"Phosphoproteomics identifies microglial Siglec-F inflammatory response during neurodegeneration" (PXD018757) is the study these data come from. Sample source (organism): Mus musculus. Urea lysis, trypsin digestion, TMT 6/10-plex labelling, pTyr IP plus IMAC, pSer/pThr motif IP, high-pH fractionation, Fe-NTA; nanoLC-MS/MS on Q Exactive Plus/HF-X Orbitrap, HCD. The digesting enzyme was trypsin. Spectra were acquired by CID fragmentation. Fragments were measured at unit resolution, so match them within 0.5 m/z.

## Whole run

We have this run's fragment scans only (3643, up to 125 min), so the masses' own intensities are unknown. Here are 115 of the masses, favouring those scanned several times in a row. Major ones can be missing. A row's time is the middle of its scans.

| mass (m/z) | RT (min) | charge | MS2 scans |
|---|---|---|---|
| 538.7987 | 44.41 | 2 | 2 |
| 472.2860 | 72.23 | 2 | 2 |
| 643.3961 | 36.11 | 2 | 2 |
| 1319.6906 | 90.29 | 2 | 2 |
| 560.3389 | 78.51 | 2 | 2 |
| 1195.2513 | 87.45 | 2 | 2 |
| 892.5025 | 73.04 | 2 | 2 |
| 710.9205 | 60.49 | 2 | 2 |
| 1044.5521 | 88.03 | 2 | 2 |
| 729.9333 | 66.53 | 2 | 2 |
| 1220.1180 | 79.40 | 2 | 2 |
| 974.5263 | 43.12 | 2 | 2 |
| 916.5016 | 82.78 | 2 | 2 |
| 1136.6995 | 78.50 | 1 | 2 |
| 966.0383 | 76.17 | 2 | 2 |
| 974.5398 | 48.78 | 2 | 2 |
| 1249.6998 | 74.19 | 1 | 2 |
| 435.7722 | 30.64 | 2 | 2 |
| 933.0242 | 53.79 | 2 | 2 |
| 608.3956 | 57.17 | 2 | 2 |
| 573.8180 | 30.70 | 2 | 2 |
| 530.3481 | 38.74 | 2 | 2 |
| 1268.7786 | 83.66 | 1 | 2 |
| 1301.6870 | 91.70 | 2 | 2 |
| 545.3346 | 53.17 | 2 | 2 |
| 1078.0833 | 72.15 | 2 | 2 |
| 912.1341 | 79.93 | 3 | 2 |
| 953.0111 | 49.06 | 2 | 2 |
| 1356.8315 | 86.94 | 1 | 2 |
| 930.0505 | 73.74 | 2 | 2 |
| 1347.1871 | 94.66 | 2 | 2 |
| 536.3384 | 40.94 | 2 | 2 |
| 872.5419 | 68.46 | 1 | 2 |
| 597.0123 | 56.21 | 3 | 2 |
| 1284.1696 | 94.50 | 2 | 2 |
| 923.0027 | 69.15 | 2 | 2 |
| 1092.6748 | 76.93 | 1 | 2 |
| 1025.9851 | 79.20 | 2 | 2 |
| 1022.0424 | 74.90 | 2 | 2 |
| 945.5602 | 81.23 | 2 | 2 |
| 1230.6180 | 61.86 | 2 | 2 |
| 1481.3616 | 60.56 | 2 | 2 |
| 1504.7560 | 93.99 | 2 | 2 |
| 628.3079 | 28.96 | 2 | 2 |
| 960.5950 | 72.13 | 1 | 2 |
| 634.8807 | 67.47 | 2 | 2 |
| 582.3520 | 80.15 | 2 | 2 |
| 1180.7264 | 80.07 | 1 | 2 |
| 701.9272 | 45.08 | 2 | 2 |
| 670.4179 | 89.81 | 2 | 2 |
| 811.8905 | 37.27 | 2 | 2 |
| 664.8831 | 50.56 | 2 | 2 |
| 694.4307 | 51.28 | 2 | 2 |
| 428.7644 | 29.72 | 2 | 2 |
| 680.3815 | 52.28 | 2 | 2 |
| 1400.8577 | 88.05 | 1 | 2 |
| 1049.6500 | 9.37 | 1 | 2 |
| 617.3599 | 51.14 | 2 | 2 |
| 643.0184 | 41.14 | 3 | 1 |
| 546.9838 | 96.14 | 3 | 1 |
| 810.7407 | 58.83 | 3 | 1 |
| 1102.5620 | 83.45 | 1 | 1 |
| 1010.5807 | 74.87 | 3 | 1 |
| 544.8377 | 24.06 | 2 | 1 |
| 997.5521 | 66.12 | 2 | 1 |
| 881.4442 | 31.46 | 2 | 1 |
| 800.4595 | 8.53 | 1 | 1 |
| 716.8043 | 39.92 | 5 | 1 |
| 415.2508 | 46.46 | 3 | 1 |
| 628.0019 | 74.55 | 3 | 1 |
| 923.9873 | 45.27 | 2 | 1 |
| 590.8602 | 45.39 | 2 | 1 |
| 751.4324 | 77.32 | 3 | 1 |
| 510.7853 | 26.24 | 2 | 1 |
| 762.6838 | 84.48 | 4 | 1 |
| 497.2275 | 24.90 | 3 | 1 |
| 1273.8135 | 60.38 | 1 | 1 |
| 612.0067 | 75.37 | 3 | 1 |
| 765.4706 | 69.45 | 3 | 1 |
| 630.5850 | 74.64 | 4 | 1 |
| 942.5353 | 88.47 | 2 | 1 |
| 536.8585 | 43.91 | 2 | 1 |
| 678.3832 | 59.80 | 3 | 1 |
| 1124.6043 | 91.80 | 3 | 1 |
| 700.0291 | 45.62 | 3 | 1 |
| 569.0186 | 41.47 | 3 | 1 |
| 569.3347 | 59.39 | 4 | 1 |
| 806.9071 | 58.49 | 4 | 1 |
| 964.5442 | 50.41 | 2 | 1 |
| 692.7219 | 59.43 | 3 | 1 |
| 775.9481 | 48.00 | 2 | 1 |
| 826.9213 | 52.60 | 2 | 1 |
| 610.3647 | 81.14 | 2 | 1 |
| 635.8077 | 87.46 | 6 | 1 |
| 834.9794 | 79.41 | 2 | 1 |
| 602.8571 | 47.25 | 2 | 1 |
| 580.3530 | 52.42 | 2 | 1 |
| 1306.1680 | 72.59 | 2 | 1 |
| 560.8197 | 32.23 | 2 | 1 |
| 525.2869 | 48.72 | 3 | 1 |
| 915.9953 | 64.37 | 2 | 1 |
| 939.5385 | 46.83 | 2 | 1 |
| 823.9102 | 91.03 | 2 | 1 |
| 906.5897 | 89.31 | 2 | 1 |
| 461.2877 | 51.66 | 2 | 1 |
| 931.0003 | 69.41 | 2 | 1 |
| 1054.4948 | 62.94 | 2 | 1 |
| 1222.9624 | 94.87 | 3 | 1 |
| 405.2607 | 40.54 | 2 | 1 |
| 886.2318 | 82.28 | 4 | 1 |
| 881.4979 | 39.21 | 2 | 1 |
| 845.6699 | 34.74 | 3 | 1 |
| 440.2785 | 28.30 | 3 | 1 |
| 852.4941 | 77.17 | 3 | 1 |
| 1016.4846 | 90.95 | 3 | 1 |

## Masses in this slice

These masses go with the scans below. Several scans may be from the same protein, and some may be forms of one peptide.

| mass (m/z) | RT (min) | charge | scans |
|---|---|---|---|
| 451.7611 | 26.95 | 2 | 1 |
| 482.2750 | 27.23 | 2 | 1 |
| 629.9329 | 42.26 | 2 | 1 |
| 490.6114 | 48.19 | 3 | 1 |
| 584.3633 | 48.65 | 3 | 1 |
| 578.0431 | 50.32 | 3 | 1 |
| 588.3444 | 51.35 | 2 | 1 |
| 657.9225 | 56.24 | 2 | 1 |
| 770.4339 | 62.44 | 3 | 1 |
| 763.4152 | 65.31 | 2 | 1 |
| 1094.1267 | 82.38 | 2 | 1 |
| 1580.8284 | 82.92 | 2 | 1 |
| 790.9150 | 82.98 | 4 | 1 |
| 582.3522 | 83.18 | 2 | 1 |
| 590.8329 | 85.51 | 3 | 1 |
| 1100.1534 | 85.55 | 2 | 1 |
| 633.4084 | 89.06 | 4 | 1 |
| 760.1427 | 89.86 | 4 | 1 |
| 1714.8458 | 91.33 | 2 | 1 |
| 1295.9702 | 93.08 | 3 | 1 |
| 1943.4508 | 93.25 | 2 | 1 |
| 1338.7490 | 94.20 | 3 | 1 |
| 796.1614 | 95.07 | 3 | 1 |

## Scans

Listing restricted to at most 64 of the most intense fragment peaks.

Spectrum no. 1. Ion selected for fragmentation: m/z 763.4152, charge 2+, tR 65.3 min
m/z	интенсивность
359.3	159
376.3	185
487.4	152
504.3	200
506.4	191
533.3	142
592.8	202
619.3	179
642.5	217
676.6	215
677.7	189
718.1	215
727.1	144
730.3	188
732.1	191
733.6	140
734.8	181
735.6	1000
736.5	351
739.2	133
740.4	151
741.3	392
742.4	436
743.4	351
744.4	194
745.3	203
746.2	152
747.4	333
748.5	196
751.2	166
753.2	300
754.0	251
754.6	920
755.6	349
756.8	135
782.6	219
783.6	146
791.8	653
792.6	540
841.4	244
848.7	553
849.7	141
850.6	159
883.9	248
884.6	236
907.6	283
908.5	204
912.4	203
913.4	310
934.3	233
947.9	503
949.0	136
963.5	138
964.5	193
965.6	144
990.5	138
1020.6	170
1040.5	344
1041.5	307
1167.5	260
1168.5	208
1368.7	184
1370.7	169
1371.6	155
Marked peaks: 676.6 y6, 747.4 y7, 907.6 y8, 1020.6 y9, 1167.5 y10, 359.3 b1, 506.4 b2, 619.3 b3, 850.6 b5, 963.5 b6, 754.6 precursor-18^2+, 748.5 y7 M+1, 908.5 y8 M+1, 1168.5 y10 M+1
Interpretation: (tmt)-EFIC(cam)ALSITSR
Posterior probability: 0.70
Source protein: Visinin-like protein 1 (Vsnl1, P62761), if the peptide is right

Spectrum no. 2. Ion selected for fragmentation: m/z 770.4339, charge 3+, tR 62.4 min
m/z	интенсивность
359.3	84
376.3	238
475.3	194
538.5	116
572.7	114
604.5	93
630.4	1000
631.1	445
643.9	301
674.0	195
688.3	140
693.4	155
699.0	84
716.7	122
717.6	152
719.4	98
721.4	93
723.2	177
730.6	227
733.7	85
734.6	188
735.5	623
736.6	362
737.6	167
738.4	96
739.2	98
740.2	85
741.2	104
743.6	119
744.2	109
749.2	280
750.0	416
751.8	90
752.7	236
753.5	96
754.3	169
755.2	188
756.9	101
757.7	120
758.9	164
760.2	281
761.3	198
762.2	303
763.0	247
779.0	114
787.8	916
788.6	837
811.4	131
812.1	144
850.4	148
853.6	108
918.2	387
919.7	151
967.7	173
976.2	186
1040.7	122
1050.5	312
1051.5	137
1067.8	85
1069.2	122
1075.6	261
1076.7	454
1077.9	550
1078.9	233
Marked peaks: 376.3 y1, 475.3 y2, 604.5 y3, 735.5 y4, 850.4 y5, 1050.5 y7, 762.2 y9^2+, 919.7 y12^2+, 976.2 y13^2+, 688.3 b4, 630.4 b7^2+, 674.0 b8^2+, 730.6 b9^2+, 787.8 b10^2+, 853.6 b11^2+, 918.2 b12^2+, 359.3 b1 or y1-17, 736.6 y4 M+1, 1051.5 y7 M+1
Interpretation: (tmt)-ELSEVK(tmt)DSLDMEVK(tmt)
Posterior probability: 0.99
Source protein: Endophilin-A1 (Sh3gl2, Q62420)

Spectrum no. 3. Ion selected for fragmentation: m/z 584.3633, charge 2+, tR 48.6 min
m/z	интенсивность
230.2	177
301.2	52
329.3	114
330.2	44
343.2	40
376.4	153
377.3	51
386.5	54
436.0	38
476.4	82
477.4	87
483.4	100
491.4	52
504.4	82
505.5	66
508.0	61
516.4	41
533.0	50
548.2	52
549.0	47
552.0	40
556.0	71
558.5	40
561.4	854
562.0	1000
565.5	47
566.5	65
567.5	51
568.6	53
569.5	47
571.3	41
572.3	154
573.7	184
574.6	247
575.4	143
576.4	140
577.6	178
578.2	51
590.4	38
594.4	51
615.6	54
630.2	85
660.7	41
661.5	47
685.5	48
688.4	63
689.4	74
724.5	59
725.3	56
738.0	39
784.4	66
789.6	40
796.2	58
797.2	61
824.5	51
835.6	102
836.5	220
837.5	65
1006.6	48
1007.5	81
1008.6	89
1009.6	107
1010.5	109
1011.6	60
Marked peaks: none made
Interpretation: no reliable match

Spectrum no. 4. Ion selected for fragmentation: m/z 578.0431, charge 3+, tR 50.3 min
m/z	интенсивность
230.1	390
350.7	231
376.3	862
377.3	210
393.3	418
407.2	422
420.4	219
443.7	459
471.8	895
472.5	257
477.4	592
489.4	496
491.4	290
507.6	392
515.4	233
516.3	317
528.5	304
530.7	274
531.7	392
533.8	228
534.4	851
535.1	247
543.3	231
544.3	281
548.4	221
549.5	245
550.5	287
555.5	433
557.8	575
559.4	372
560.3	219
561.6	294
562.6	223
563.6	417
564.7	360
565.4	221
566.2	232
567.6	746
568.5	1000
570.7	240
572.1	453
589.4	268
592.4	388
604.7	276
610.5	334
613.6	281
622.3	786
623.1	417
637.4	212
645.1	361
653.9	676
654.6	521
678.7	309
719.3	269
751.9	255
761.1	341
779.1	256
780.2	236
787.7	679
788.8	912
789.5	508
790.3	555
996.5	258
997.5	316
Marked peaks: 376.3 y1, 489.4 y2, 719.3 y4, 350.7 b2^2+, 471.8 b4^2+, 507.6 b5^2+, 557.8 b6^2+, 622.3 b7^2+, 613.6 b7-18^2+, 559.4 a1, 572.1 precursor-18^3+, 377.3 y1 M+1
Interpretation: (tmt)-K(tmt)LLEATELK(tmt)
Posterior probability: 0.85
Source protein: Spectrin alpha chain, non-erythrocytic 1 (Sptan1, P16546)

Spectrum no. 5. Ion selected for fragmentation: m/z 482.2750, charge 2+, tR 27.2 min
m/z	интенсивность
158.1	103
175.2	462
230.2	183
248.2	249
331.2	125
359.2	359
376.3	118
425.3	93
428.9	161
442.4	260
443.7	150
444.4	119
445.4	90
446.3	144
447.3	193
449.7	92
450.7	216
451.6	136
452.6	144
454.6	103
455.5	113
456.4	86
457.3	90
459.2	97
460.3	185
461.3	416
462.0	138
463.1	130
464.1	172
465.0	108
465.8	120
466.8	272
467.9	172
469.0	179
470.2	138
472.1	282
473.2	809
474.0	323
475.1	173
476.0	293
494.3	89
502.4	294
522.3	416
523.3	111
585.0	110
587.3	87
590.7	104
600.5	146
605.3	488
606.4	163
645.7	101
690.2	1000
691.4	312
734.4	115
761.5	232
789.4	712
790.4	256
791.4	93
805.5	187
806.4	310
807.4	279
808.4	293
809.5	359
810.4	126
Marked peaks: none made
Interpretation: unidentified

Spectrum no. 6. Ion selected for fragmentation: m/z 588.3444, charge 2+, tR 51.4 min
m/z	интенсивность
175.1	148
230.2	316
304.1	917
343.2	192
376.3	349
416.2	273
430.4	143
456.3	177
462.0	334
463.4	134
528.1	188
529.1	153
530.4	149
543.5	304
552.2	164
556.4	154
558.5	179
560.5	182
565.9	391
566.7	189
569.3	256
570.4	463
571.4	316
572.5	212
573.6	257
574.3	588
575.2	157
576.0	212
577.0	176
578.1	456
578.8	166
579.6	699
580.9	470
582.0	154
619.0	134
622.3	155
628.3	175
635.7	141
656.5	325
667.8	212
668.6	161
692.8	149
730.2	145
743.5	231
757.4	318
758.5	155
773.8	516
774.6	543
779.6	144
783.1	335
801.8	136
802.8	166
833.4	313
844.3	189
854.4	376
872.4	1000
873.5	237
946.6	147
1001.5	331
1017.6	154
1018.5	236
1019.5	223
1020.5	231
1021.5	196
Marked peaks: 175.1 y1, 304.1 y2, 833.4 y7, 343.2 b1, 543.5 b3, 656.5 b4, 743.5 b5, 872.4 b6, 1001.5 b7, 416.2 y3-17, 579.6 precursor-18^2+, 873.5 b6 M+1
Interpretation: (tmt)-LSILSEER
Posterior probability: 0.85
Source protein: Spectrin alpha chain, non-erythrocytic 1 (Sptan1, P16546)

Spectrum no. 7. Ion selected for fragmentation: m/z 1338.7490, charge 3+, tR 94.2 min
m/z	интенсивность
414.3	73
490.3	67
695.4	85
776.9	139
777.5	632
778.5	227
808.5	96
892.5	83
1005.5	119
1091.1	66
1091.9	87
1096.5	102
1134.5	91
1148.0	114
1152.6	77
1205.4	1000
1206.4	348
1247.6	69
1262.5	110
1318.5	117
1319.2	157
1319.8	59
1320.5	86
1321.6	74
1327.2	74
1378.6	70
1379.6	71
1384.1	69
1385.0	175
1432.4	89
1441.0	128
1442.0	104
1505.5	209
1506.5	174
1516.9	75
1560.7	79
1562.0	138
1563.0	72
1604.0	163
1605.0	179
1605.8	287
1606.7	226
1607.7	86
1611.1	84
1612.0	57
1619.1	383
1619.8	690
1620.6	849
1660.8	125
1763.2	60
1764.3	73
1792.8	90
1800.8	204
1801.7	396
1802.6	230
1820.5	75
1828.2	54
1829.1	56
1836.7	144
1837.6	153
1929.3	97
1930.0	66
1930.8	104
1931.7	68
Marked peaks: 490.3 y2, 777.5 y5, 892.5 y6, 1005.5 y7, 1134.5 y8, 1247.6 y9, 1378.6 y10, 1605.8 y12, 1096.5 y15^2+, 1516.9 y23^2+, 1560.7 y24^2+, 1604.0 y25^2+, 1660.8 y26^2+, 1800.8 y29^2+, 1836.7 y30^2+, 414.3 b2, 695.4 b5, 808.5 b6, 1152.6 b10, 1091.1 b17^2+, 1148.0 b18^2+, 1205.4 b19^2+, 1262.5 b20^2+, 1319.2 b21^2+, 1384.1 b22^2+, 1441.0 b23^2+, 1505.5 b24^2+, 1562.0 b25^2+, 1619.8 b26^2+, 1763.2 b29^2+, 778.5 y5 M+1, 1606.7 y12 M+1
Interpretation: (tmt)-IAPALISSGISVVEQEK(tmt)LDNLMLELDGTENK(tmt)
Posterior probability: 0.99
Source protein: Gamma-enolase (Eno2, P17183)

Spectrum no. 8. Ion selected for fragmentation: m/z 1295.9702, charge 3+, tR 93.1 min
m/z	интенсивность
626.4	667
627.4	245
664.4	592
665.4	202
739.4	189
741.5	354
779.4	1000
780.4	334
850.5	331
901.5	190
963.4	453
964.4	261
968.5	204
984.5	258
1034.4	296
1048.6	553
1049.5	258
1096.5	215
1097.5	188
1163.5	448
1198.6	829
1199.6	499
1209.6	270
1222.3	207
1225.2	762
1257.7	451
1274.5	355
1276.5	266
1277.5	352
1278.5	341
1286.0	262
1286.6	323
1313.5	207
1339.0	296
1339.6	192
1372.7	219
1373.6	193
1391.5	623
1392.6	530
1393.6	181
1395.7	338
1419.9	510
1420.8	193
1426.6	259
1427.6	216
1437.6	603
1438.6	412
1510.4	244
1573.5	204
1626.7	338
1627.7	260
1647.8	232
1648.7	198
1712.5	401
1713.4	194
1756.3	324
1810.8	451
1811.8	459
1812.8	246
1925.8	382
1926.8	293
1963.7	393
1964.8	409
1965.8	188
Marked peaks: 739.4 y4, 968.5 y6, 1096.5 y7, 1209.6 y8, 1372.7 y9, 1225.2 y20^2+, 1419.9 y23^2+, 1573.5 y25^2+, 741.5 b5, 901.5 b6, 1048.6 b7, 1274.5 b9, 1437.6 b10, 1222.3 b20^2+, 1257.7 b21^2+, 1339.0 b22^2+, 1395.7 b23^2+, 1510.4 b25^2+, 1647.8 b27^2+, 1712.5 b28^2+, 1756.3 b29^2+, 1426.6 y10-17, 1049.5 b7 M+1, 1097.5 y7 M+1, 1373.6 y9 M+1, 1427.6 y10-17 M+1, 1438.6 b10 M+1
Interpretation: (tmt)-SPLTIC(cam)FPEYPGSNTYEDAAAYIQTQFESK(tmt)
Posterior probability: 0.90
Source protein: Guanine nucleotide-binding protein G(o) subunit alpha (Gnao1, P18872)

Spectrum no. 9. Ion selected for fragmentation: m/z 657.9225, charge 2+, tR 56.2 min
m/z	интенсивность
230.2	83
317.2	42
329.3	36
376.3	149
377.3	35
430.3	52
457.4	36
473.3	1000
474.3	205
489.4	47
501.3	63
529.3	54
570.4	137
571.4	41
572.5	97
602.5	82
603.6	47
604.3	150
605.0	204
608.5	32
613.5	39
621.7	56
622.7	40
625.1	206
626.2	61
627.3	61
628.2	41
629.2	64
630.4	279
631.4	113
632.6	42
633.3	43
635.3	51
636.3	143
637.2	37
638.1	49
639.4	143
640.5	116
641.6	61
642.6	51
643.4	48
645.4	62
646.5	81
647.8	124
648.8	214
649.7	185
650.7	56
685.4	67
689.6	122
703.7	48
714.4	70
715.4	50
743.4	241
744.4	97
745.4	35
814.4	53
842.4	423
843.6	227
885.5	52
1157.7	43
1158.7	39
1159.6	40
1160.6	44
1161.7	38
Marked peaks: 376.3 y1, 572.5 y3, 685.4 y4, 885.5 y6, 317.2 b1, 430.3 b2, 501.3 b3, 630.4 b4, 743.4 b5, 842.4 b6, 473.3 y2 or a3, 648.8 precursor-18^2+, 377.3 y1 M+1, 631.4 b4 M+1, 744.4 b5 M+1
Interpretation: (tmt)-SIAELVPK(tmt)
Posterior probability: 0.98
Source protein: V-type proton ATPase subunit d 1 (Atp6v0d1, P51863)

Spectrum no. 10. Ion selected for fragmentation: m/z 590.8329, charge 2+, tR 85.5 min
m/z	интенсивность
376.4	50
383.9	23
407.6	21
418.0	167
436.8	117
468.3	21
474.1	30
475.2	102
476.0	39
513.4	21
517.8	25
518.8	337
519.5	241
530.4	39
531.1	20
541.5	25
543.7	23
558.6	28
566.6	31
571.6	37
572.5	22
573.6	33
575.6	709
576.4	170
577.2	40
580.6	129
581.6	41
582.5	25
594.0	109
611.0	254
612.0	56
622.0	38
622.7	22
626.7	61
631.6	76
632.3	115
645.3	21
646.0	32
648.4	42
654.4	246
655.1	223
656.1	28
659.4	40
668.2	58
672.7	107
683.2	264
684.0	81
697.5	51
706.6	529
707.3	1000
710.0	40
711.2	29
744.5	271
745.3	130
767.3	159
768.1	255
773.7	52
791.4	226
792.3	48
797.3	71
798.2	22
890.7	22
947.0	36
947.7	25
Marked peaks: none made
Interpretation: none found

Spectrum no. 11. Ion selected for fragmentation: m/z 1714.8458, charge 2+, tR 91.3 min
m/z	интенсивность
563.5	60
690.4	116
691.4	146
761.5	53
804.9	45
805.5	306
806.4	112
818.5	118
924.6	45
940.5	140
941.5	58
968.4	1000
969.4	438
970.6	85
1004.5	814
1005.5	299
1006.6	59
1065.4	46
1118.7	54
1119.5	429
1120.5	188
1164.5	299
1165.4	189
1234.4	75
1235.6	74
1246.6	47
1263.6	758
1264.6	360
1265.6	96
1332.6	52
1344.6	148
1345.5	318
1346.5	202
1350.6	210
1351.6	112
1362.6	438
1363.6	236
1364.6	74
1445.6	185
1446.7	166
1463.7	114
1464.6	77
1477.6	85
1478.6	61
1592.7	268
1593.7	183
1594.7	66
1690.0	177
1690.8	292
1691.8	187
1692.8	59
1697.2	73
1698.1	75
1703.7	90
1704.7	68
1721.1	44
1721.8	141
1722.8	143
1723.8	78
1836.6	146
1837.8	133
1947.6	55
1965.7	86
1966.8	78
Marked peaks: 690.4 y3, 761.5 y4, 818.5 y5, 1004.5 y6, 1119.5 y7, 1234.4 y8, 1362.6 y9, 1477.6 y10, 1721.8 y12, 1836.6 y13, 1965.7 y14, 691.4 b4, 805.5 b5, 968.4 b6, 1065.4 b7, 1164.5 b8, 1263.6 b9, 1350.6 b10, 1463.7 b11, 1592.7 b12, 1344.6 y9-18, 1345.5 y9-17, 1703.7 y12-18, 1947.6 y14-18, 1246.6 b9-17, 1332.6 b10-18, 1445.6 b11-18, 1690.8 b13-17, 940.5 a6, 806.4 b5 M+1, 969.4 b6 M+1, 1005.5 y6 M+1, 1120.5 y7 M+1, 1165.4 b8 M+1, 1264.6 b9 M+1, 1346.5 y9-17 M+1, 1351.6 b10 M+1, 1363.6 y9 M+1, 1464.6 b11 M+1, 1478.6 y10 M+1, 1593.7 b12 M+1, 1691.8 b13-17 M+1, 1722.8 y12 M+1, 1837.8 y13 M+1, 1966.8 y14 M+1
Interpretation: (tmt)-SFVQNYPVVSIEDPFDQDDWGAWQK(tmt)
Posterior probability: 0.99
Source protein: Alpha-enolase (Eno1, P17182)

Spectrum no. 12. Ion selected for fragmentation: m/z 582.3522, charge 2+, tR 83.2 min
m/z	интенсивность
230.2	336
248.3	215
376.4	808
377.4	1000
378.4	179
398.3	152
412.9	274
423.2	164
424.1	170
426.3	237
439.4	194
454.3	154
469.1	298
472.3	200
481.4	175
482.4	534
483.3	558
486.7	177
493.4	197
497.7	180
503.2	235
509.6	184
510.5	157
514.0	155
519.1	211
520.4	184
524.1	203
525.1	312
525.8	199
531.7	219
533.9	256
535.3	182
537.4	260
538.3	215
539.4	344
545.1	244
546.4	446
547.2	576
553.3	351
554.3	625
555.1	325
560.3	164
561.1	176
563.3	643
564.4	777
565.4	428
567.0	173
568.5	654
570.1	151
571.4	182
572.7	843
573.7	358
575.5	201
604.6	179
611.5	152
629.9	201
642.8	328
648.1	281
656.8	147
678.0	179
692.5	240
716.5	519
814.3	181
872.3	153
Marked peaks: none made
Interpretation: no reliable match

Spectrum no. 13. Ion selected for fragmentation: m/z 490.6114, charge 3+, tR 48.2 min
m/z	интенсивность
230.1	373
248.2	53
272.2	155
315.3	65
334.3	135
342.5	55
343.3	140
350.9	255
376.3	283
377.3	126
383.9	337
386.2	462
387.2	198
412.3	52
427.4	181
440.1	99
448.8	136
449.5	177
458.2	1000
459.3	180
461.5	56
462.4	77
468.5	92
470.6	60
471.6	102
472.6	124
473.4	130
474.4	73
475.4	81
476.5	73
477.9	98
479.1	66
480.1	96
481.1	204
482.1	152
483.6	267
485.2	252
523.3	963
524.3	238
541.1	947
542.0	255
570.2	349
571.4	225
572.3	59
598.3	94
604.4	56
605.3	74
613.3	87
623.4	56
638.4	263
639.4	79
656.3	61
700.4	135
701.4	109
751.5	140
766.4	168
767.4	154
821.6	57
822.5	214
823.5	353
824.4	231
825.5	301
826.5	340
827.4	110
Marked peaks: none made
Interpretation: unidentified

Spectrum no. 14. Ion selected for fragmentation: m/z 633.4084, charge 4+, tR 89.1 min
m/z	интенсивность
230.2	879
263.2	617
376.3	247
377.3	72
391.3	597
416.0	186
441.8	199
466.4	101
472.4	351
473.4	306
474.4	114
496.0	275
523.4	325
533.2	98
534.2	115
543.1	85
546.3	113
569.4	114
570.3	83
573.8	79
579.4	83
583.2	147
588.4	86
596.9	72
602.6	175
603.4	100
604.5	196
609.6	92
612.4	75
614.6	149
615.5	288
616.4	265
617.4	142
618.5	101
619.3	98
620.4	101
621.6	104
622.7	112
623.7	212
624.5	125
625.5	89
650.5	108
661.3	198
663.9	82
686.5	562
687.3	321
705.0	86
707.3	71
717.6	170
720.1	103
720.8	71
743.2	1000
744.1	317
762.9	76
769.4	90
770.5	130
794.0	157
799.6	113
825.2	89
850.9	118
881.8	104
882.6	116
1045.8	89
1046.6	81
Marked peaks: 376.3 y1, 416.0 y3^2+, 472.4 y4^2+, 602.6 y6^2+, 743.2 y9^2+, 496.0 y9^3+, 687.3 y14^3+, 769.4 b5, 882.6 b6, 1045.8 b7, 523.4 b7^2+, 663.9 b10^2+, 720.8 b11^2+, 794.0 b12^2+, 850.9 b13^2+, 377.3 y1 M+1
Interpretation: (tmt)-LQVAQLYPIAIFIK(tmt)PK(tmt) as its M+1 isotope
Posterior probability: 0.99
Source protein: Disks large homolog 2 (Dlg2, Q91XM9)

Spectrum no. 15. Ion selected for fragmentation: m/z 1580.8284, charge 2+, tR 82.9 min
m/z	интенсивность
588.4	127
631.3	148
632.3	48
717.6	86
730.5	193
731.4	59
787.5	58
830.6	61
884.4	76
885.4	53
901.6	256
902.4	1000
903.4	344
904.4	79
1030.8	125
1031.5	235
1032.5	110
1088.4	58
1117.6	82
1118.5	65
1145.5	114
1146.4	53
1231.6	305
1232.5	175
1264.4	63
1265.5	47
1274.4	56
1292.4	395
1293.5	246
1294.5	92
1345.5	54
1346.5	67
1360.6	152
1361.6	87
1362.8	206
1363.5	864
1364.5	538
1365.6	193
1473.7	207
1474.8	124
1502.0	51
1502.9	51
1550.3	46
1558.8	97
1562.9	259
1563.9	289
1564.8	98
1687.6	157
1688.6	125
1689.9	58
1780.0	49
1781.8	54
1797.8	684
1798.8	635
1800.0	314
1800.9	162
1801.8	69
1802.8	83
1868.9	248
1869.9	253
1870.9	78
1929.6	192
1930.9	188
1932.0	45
Marked peaks: 588.4 y3, 830.6 y5, 901.6 y6, 1117.6 y8, 1231.6 y9, 1360.6 y10, 1473.7 y11, 1797.8 y14, 1868.9 y15, 631.3 b4, 730.5 b5, 787.5 b6, 902.4 b7, 1031.5 b8, 1088.4 b9, 1145.5 b10, 1292.4 b11, 1363.5 b12, 1687.6 b15, 1929.6 b17, 1780.0 y14-18, 1274.4 b11-18, 1345.5 b12-18, 1346.5 b12-17, 1264.4 a11, 632.3 b4 M+1, 731.4 b5 M+1, 903.4 b7 M+1, 1032.5 b8 M+1, 1118.5 y8 M+1, 1146.4 b10 M+1, 1232.5 y9 M+1, 1293.5 b11 M+1, 1361.6 y10 M+1, 1364.5 b12 M+1, 1474.8 y11 M+1, 1688.6 b15 M+1, 1798.8 y14 M+1, 1869.9 y15 M+1
Interpretation: (tmt)-DATNVGDEGGFAPNILENSEALELVK(tmt)
Posterior probability: 0.99
Source protein: Gamma-enolase (Eno2, P17183)

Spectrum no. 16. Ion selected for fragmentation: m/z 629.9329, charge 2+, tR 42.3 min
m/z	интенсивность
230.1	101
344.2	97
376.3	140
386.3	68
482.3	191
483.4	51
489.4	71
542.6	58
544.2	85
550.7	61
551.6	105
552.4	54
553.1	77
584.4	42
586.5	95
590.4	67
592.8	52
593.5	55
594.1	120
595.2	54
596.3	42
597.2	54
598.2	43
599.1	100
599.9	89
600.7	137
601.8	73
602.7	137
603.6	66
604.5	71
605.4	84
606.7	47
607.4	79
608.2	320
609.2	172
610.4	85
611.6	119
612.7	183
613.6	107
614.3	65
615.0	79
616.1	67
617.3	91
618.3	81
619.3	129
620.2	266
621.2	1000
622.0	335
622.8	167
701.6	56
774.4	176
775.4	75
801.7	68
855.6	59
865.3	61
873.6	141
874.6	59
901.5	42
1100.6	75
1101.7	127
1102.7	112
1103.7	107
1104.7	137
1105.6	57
Marked peaks: 376.3 y1, 489.4 y2, 590.4 y3, 873.6 y6, 386.3 b1, 621.2 precursor-18^2+, 874.6 y6 M+1
Interpretation: (tmt)-RGILTLK(tmt)
Posterior probability: 0.55
Source protein: Actin, cytoplasmic 2 (Actg1, P63260) (or a close relative), if the peptide is right

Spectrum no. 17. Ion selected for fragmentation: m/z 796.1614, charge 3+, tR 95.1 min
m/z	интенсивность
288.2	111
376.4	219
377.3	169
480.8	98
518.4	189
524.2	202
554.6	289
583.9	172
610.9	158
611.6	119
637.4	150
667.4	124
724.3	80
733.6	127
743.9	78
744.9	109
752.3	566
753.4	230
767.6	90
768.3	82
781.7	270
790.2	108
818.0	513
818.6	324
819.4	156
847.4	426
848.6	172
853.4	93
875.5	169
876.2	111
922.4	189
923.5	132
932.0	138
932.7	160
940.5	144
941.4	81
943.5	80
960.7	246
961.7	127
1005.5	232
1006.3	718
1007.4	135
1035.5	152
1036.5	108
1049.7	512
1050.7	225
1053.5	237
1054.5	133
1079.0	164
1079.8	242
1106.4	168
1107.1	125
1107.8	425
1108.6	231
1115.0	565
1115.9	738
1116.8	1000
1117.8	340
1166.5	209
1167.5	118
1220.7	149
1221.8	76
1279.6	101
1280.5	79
Marked peaks: 376.4 y1, 733.6 y2, 847.4 y3, 960.7 y4, 480.8 y4^2+, 1107.8 y5, 554.6 y5^2+, 1220.7 y6, 610.9 y6^2+, 667.4 y7^2+, 767.6 y9^2+, 818.0 y10^2+, 875.5 y11^2+, 932.0 y12^2+, 1005.5 y13^2+, 524.2 b2, 637.4 b3, 752.3 b4, 853.4 b5, 940.5 b6, 1053.5 b7, 1166.5 b8, 583.9 b8^2+, 1279.6 b9, 1006.3 b13^2+, 922.4 b6-18, 1035.5 b7-18, 518.4 b7-18^2+, 724.3 y8^2+ or a4, 790.2 precursor-18^3+, 753.4 b4 M+1, 848.6 y3 M+1, 923.5 b6-18 M+1, 941.4 b6 M+1, 961.7 y4 M+1, 1036.5 b7-18 M+1, 1054.5 b7 M+1, 1108.6 y5 M+1, 1167.5 b8 M+1, 1221.8 y6 M+1, 1280.5 b9 M+1
Interpretation: (tmt)-FFIDTSIILFLNK(tmt)K(tmt)
Posterior probability: 0.99
Source protein: Guanine nucleotide-binding protein G(o) subunit alpha (Gnao1, P18872)

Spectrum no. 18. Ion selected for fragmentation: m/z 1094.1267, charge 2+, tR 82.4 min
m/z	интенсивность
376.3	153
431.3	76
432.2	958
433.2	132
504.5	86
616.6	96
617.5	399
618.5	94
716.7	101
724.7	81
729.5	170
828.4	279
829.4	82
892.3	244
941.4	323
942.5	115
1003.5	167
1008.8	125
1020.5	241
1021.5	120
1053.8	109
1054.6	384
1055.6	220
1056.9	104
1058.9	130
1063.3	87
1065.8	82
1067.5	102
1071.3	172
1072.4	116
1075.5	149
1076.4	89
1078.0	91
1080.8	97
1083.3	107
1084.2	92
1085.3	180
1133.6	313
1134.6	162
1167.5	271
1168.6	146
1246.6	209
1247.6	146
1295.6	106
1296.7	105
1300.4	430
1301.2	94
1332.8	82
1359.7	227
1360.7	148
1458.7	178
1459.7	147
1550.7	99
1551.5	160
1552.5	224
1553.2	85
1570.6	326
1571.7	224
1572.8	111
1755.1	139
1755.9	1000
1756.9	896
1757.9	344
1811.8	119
Marked peaks: 376.3 y1, 617.5 y3, 892.3 y5, 1020.5 y6, 1133.6 y7, 1246.6 y8, 1359.7 y9, 1458.7 y10, 1755.9 y13, 432.2 b2, 729.5 b5, 828.4 b6, 941.4 b7, 1054.6 b8, 1167.5 b9, 1295.6 b10, 1570.6 b12, 1811.8 b14, 1085.3 precursor-18^2+, 433.2 b2 M+1, 618.5 y3 M+1, 829.4 b6 M+1, 942.5 b7 M+1, 1021.5 y6 M+1, 1055.6 b8 M+1, 1134.6 y7 M+1, 1168.6 b9 M+1, 1247.6 y8 M+1, 1296.7 b10 M+1, 1360.7 y9 M+1, 1459.7 y10 M+1, 1756.9 y13 M+1
Interpretation: (tmt)-SDPSIVLLLQC(cam)DIQK(tmt)
Posterior probability: 0.99
Source protein: Visinin-like protein 1 (Vsnl1, P62761)

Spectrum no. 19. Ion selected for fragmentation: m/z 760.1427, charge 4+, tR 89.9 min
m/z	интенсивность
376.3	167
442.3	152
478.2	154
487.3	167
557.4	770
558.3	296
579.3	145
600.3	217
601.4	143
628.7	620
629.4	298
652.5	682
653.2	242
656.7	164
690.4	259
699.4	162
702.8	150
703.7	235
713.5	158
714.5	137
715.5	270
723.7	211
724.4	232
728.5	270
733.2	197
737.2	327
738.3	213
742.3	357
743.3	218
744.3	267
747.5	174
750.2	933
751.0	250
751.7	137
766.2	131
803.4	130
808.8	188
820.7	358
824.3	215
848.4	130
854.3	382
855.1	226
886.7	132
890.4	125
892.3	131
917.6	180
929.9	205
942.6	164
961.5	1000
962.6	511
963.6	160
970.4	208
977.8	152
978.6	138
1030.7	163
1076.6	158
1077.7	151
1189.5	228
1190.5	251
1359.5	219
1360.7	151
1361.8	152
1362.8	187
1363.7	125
Marked peaks: 478.2 y4, 579.3 y5, 742.3 y6, 970.4 y8, 1190.5 y21^2+, 656.7 b8^2+, 713.5 b9^2+, 942.6 b13^2+, 743.3 y6 M+1
Interpretation: (tmt)-K(tmt)ADPQEAINC(cam)LNAAIDIYTDMGR
Posterior probability: 0.90
Source protein: Beta-soluble NSF attachment protein (Napb, P28663)

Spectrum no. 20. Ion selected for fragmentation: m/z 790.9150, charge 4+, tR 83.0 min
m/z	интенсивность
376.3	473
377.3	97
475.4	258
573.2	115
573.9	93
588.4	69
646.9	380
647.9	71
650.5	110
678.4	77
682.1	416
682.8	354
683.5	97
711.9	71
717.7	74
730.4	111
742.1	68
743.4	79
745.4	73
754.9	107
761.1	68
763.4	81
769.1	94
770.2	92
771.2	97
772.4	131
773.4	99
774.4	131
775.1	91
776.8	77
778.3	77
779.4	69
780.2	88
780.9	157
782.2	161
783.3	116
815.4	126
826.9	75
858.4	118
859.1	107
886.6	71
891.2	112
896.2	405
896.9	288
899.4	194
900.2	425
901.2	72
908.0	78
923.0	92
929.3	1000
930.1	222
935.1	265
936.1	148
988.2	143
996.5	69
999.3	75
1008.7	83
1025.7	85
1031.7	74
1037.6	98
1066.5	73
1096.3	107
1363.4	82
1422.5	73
Same neutral mass as scan 15, in a different charge state and at about the same time. Recurring here: scan 15's b5, b8, b12 and y3.
Marked peaks: 376.3 y1, 475.4 y2, 588.4 y3, 717.7 y4, 899.4 y14^2+, 935.1 y15^2+, 1008.7 y16^2+, 730.4 b5, 1031.7 b8, 646.9 b11^2+, 1363.4 b12, 377.3 y1 M+1
Interpretation: (tmt)-DATNVGDEGGFAPNILENSEALELVK(tmt)
Posterior probability: 0.90
Source protein: Gamma-enolase (Eno2, P17183)

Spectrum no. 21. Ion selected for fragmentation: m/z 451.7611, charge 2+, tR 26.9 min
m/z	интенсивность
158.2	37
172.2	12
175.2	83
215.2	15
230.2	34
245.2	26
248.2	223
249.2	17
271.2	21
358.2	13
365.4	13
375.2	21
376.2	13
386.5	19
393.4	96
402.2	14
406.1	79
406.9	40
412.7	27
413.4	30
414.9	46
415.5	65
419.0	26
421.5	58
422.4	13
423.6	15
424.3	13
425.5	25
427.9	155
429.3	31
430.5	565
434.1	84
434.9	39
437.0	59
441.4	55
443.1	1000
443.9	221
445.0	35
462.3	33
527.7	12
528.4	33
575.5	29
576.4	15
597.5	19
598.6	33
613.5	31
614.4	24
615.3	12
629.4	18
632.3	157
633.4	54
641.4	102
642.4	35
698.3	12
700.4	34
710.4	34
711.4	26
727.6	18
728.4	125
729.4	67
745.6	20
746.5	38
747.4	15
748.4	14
Marked peaks: none made
Interpretation: not identified

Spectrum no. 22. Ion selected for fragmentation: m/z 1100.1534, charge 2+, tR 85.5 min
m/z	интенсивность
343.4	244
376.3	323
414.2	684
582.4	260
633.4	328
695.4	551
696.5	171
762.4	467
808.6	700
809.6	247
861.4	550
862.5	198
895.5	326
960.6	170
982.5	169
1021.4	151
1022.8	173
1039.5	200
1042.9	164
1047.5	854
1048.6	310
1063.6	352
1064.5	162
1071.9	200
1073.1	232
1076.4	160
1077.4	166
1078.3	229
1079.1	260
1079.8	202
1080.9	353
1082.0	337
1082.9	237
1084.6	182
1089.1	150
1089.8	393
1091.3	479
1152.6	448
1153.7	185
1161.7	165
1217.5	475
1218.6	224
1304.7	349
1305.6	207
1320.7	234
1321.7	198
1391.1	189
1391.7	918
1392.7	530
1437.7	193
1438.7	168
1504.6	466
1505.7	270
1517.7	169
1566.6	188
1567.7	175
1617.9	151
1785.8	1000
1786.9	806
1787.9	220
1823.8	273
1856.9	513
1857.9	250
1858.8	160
Against scan 7, the neutral mass is about 1814.93 Da lighter. Shared peaks include that scan's b2, b5, b6 and b10.
Marked peaks: 376.3 y1, 633.4 y3, 762.4 y4, 861.4 y5, 960.6 y6, 1047.5 y7, 1217.5 y9, 1304.7 y10, 1391.7 y11, 1504.6 y12, 1617.9 y13, 1785.8 y15, 1856.9 y16, 343.4 b1, 414.2 b2, 582.4 b4, 695.4 b5, 808.6 b6, 895.5 b7, 982.5 b8, 1039.5 b9, 1152.6 b10, 1437.7 b13, 1566.6 b14, 1823.8 b16, 1021.4 b9-18, 1320.7 b12-18, 1091.3 precursor-18^2+, 862.5 y5 M+1, 1048.6 y7 M+1, 1153.7 b10 M+1, 1218.6 y9 M+1, 1305.6 y10 M+1, 1321.7 b12-18 M+1, 1392.7 y11 M+1, 1438.7 b13 M+1, 1505.7 y12 M+1, 1567.7 b14 M+1, 1786.9 y15 M+1, 1857.9 y16 M+1
Interpretation: (tmt)-IAPALISSGISVVEQEK(tmt)
Posterior probability: 0.99
Source protein: Gamma-enolase (Eno2, P17183)

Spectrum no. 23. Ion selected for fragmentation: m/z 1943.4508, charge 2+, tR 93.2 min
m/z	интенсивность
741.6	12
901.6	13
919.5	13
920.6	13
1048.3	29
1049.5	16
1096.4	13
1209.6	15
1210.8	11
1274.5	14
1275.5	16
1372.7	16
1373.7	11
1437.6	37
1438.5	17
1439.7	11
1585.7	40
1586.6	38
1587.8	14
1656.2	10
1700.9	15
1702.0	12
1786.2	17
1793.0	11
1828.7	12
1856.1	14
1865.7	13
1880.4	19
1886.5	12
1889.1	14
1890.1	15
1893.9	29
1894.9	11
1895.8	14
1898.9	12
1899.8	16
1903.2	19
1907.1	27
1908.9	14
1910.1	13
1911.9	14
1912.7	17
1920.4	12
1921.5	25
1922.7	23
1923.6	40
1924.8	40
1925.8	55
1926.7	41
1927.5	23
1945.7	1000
Marked peaks: 1585.7 y12, 1048.3 b7, 1437.6 b10, 1893.9 b15, 1049.5 b7 M+1, 1438.5 b10 M+1, 1586.6 y12 M+1, 1894.9 b15 M+1
Interpretation: (tmt)-SPLTIC(cam)FPEYPGSNTYEDAAAYIQTQFESK(tmt)
Posterior probability: 0.90
Source protein: Guanine nucleotide-binding protein G(o) subunit alpha (Gnao1, P18872)

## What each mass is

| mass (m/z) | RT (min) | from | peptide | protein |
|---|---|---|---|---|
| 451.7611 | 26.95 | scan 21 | no label | - |
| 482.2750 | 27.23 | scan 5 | no label | - |
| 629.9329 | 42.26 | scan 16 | (tmt)-RGILTLK(tmt) (uncertain) | Actg1 (or a close relative), if the peptide is right |
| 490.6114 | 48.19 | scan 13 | no label | - |
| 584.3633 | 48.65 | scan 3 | no label | - |
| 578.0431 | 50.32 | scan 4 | (tmt)-K(tmt)LLEATELK(tmt) | Sptan1 |
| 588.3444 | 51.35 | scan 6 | (tmt)-LSILSEER | Sptan1 |
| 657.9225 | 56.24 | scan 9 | (tmt)-SIAELVPK(tmt) | Atp6v0d1 |
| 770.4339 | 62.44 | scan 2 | (tmt)-ELSEVK(tmt)DSLDMEVK(tmt) | Sh3gl2 |
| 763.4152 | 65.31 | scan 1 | (tmt)-EFIC(cam)ALSITSR (uncertain) | Vsnl1, if the peptide is right |
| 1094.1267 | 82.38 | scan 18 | (tmt)-SDPSIVLLLQC(cam)DIQK(tmt) | Vsnl1 |
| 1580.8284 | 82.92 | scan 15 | (tmt)-DATNVGDEGGFAPNILENSEALELVK(tmt) | Eno2 |
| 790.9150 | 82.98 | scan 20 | (tmt)-DATNVGDEGGFAPNILENSEALELVK(tmt) | Eno2 |
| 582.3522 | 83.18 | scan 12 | no label | - |
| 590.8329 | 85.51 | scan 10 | no label | - |
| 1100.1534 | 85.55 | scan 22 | (tmt)-IAPALISSGISVVEQEK(tmt) | Eno2 |
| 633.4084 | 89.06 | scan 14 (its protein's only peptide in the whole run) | (tmt)-LQVAQLYPIAIFIK(tmt)PK(tmt) as its M+1 isotope | Dlg2 (rests on one peptide) |
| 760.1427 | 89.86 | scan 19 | (tmt)-K(tmt)ADPQEAINC(cam)LNAAIDIYTDMGR | Napb |
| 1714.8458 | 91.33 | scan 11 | (tmt)-SFVQNYPVVSIEDPFDQDDWGAWQK(tmt) | Eno1 |
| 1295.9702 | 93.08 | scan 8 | (tmt)-SPLTIC(cam)FPEYPGSNTYEDAAAYIQTQFESK(tmt) | Gnao1 |
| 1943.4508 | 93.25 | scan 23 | (tmt)-SPLTIC(cam)FPEYPGSNTYEDAAAYIQTQFESK(tmt) | Gnao1 |
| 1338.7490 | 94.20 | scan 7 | (tmt)-IAPALISSGISVVEQEK(tmt)LDNLMLELDGTENK(tmt) | Eno2 |
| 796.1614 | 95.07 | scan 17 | (tmt)-FFIDTSIILFLNK(tmt)K(tmt) | Gnao1 |

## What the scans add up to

- Scans 4 and 6: 2 peptides of Spectrin alpha chain, non-erythrocytic 1 (Sptan1, P16546). These scans cover residues 442-449 and 662-670 of its 2472 residues.
- Scans 7, 15, 20 and 22: 3 peptides of Gamma-enolase (Eno2, P17183). These scans cover residues 73-103 and 203-228 of its 434 residues.
- Scans 8, 17 and 23: 2 peptides of Guanine nucleotide-binding protein G(o) subunit alpha (Gnao1, P18872). These scans cover residues 259-272 and 282-311 of its 354 residues.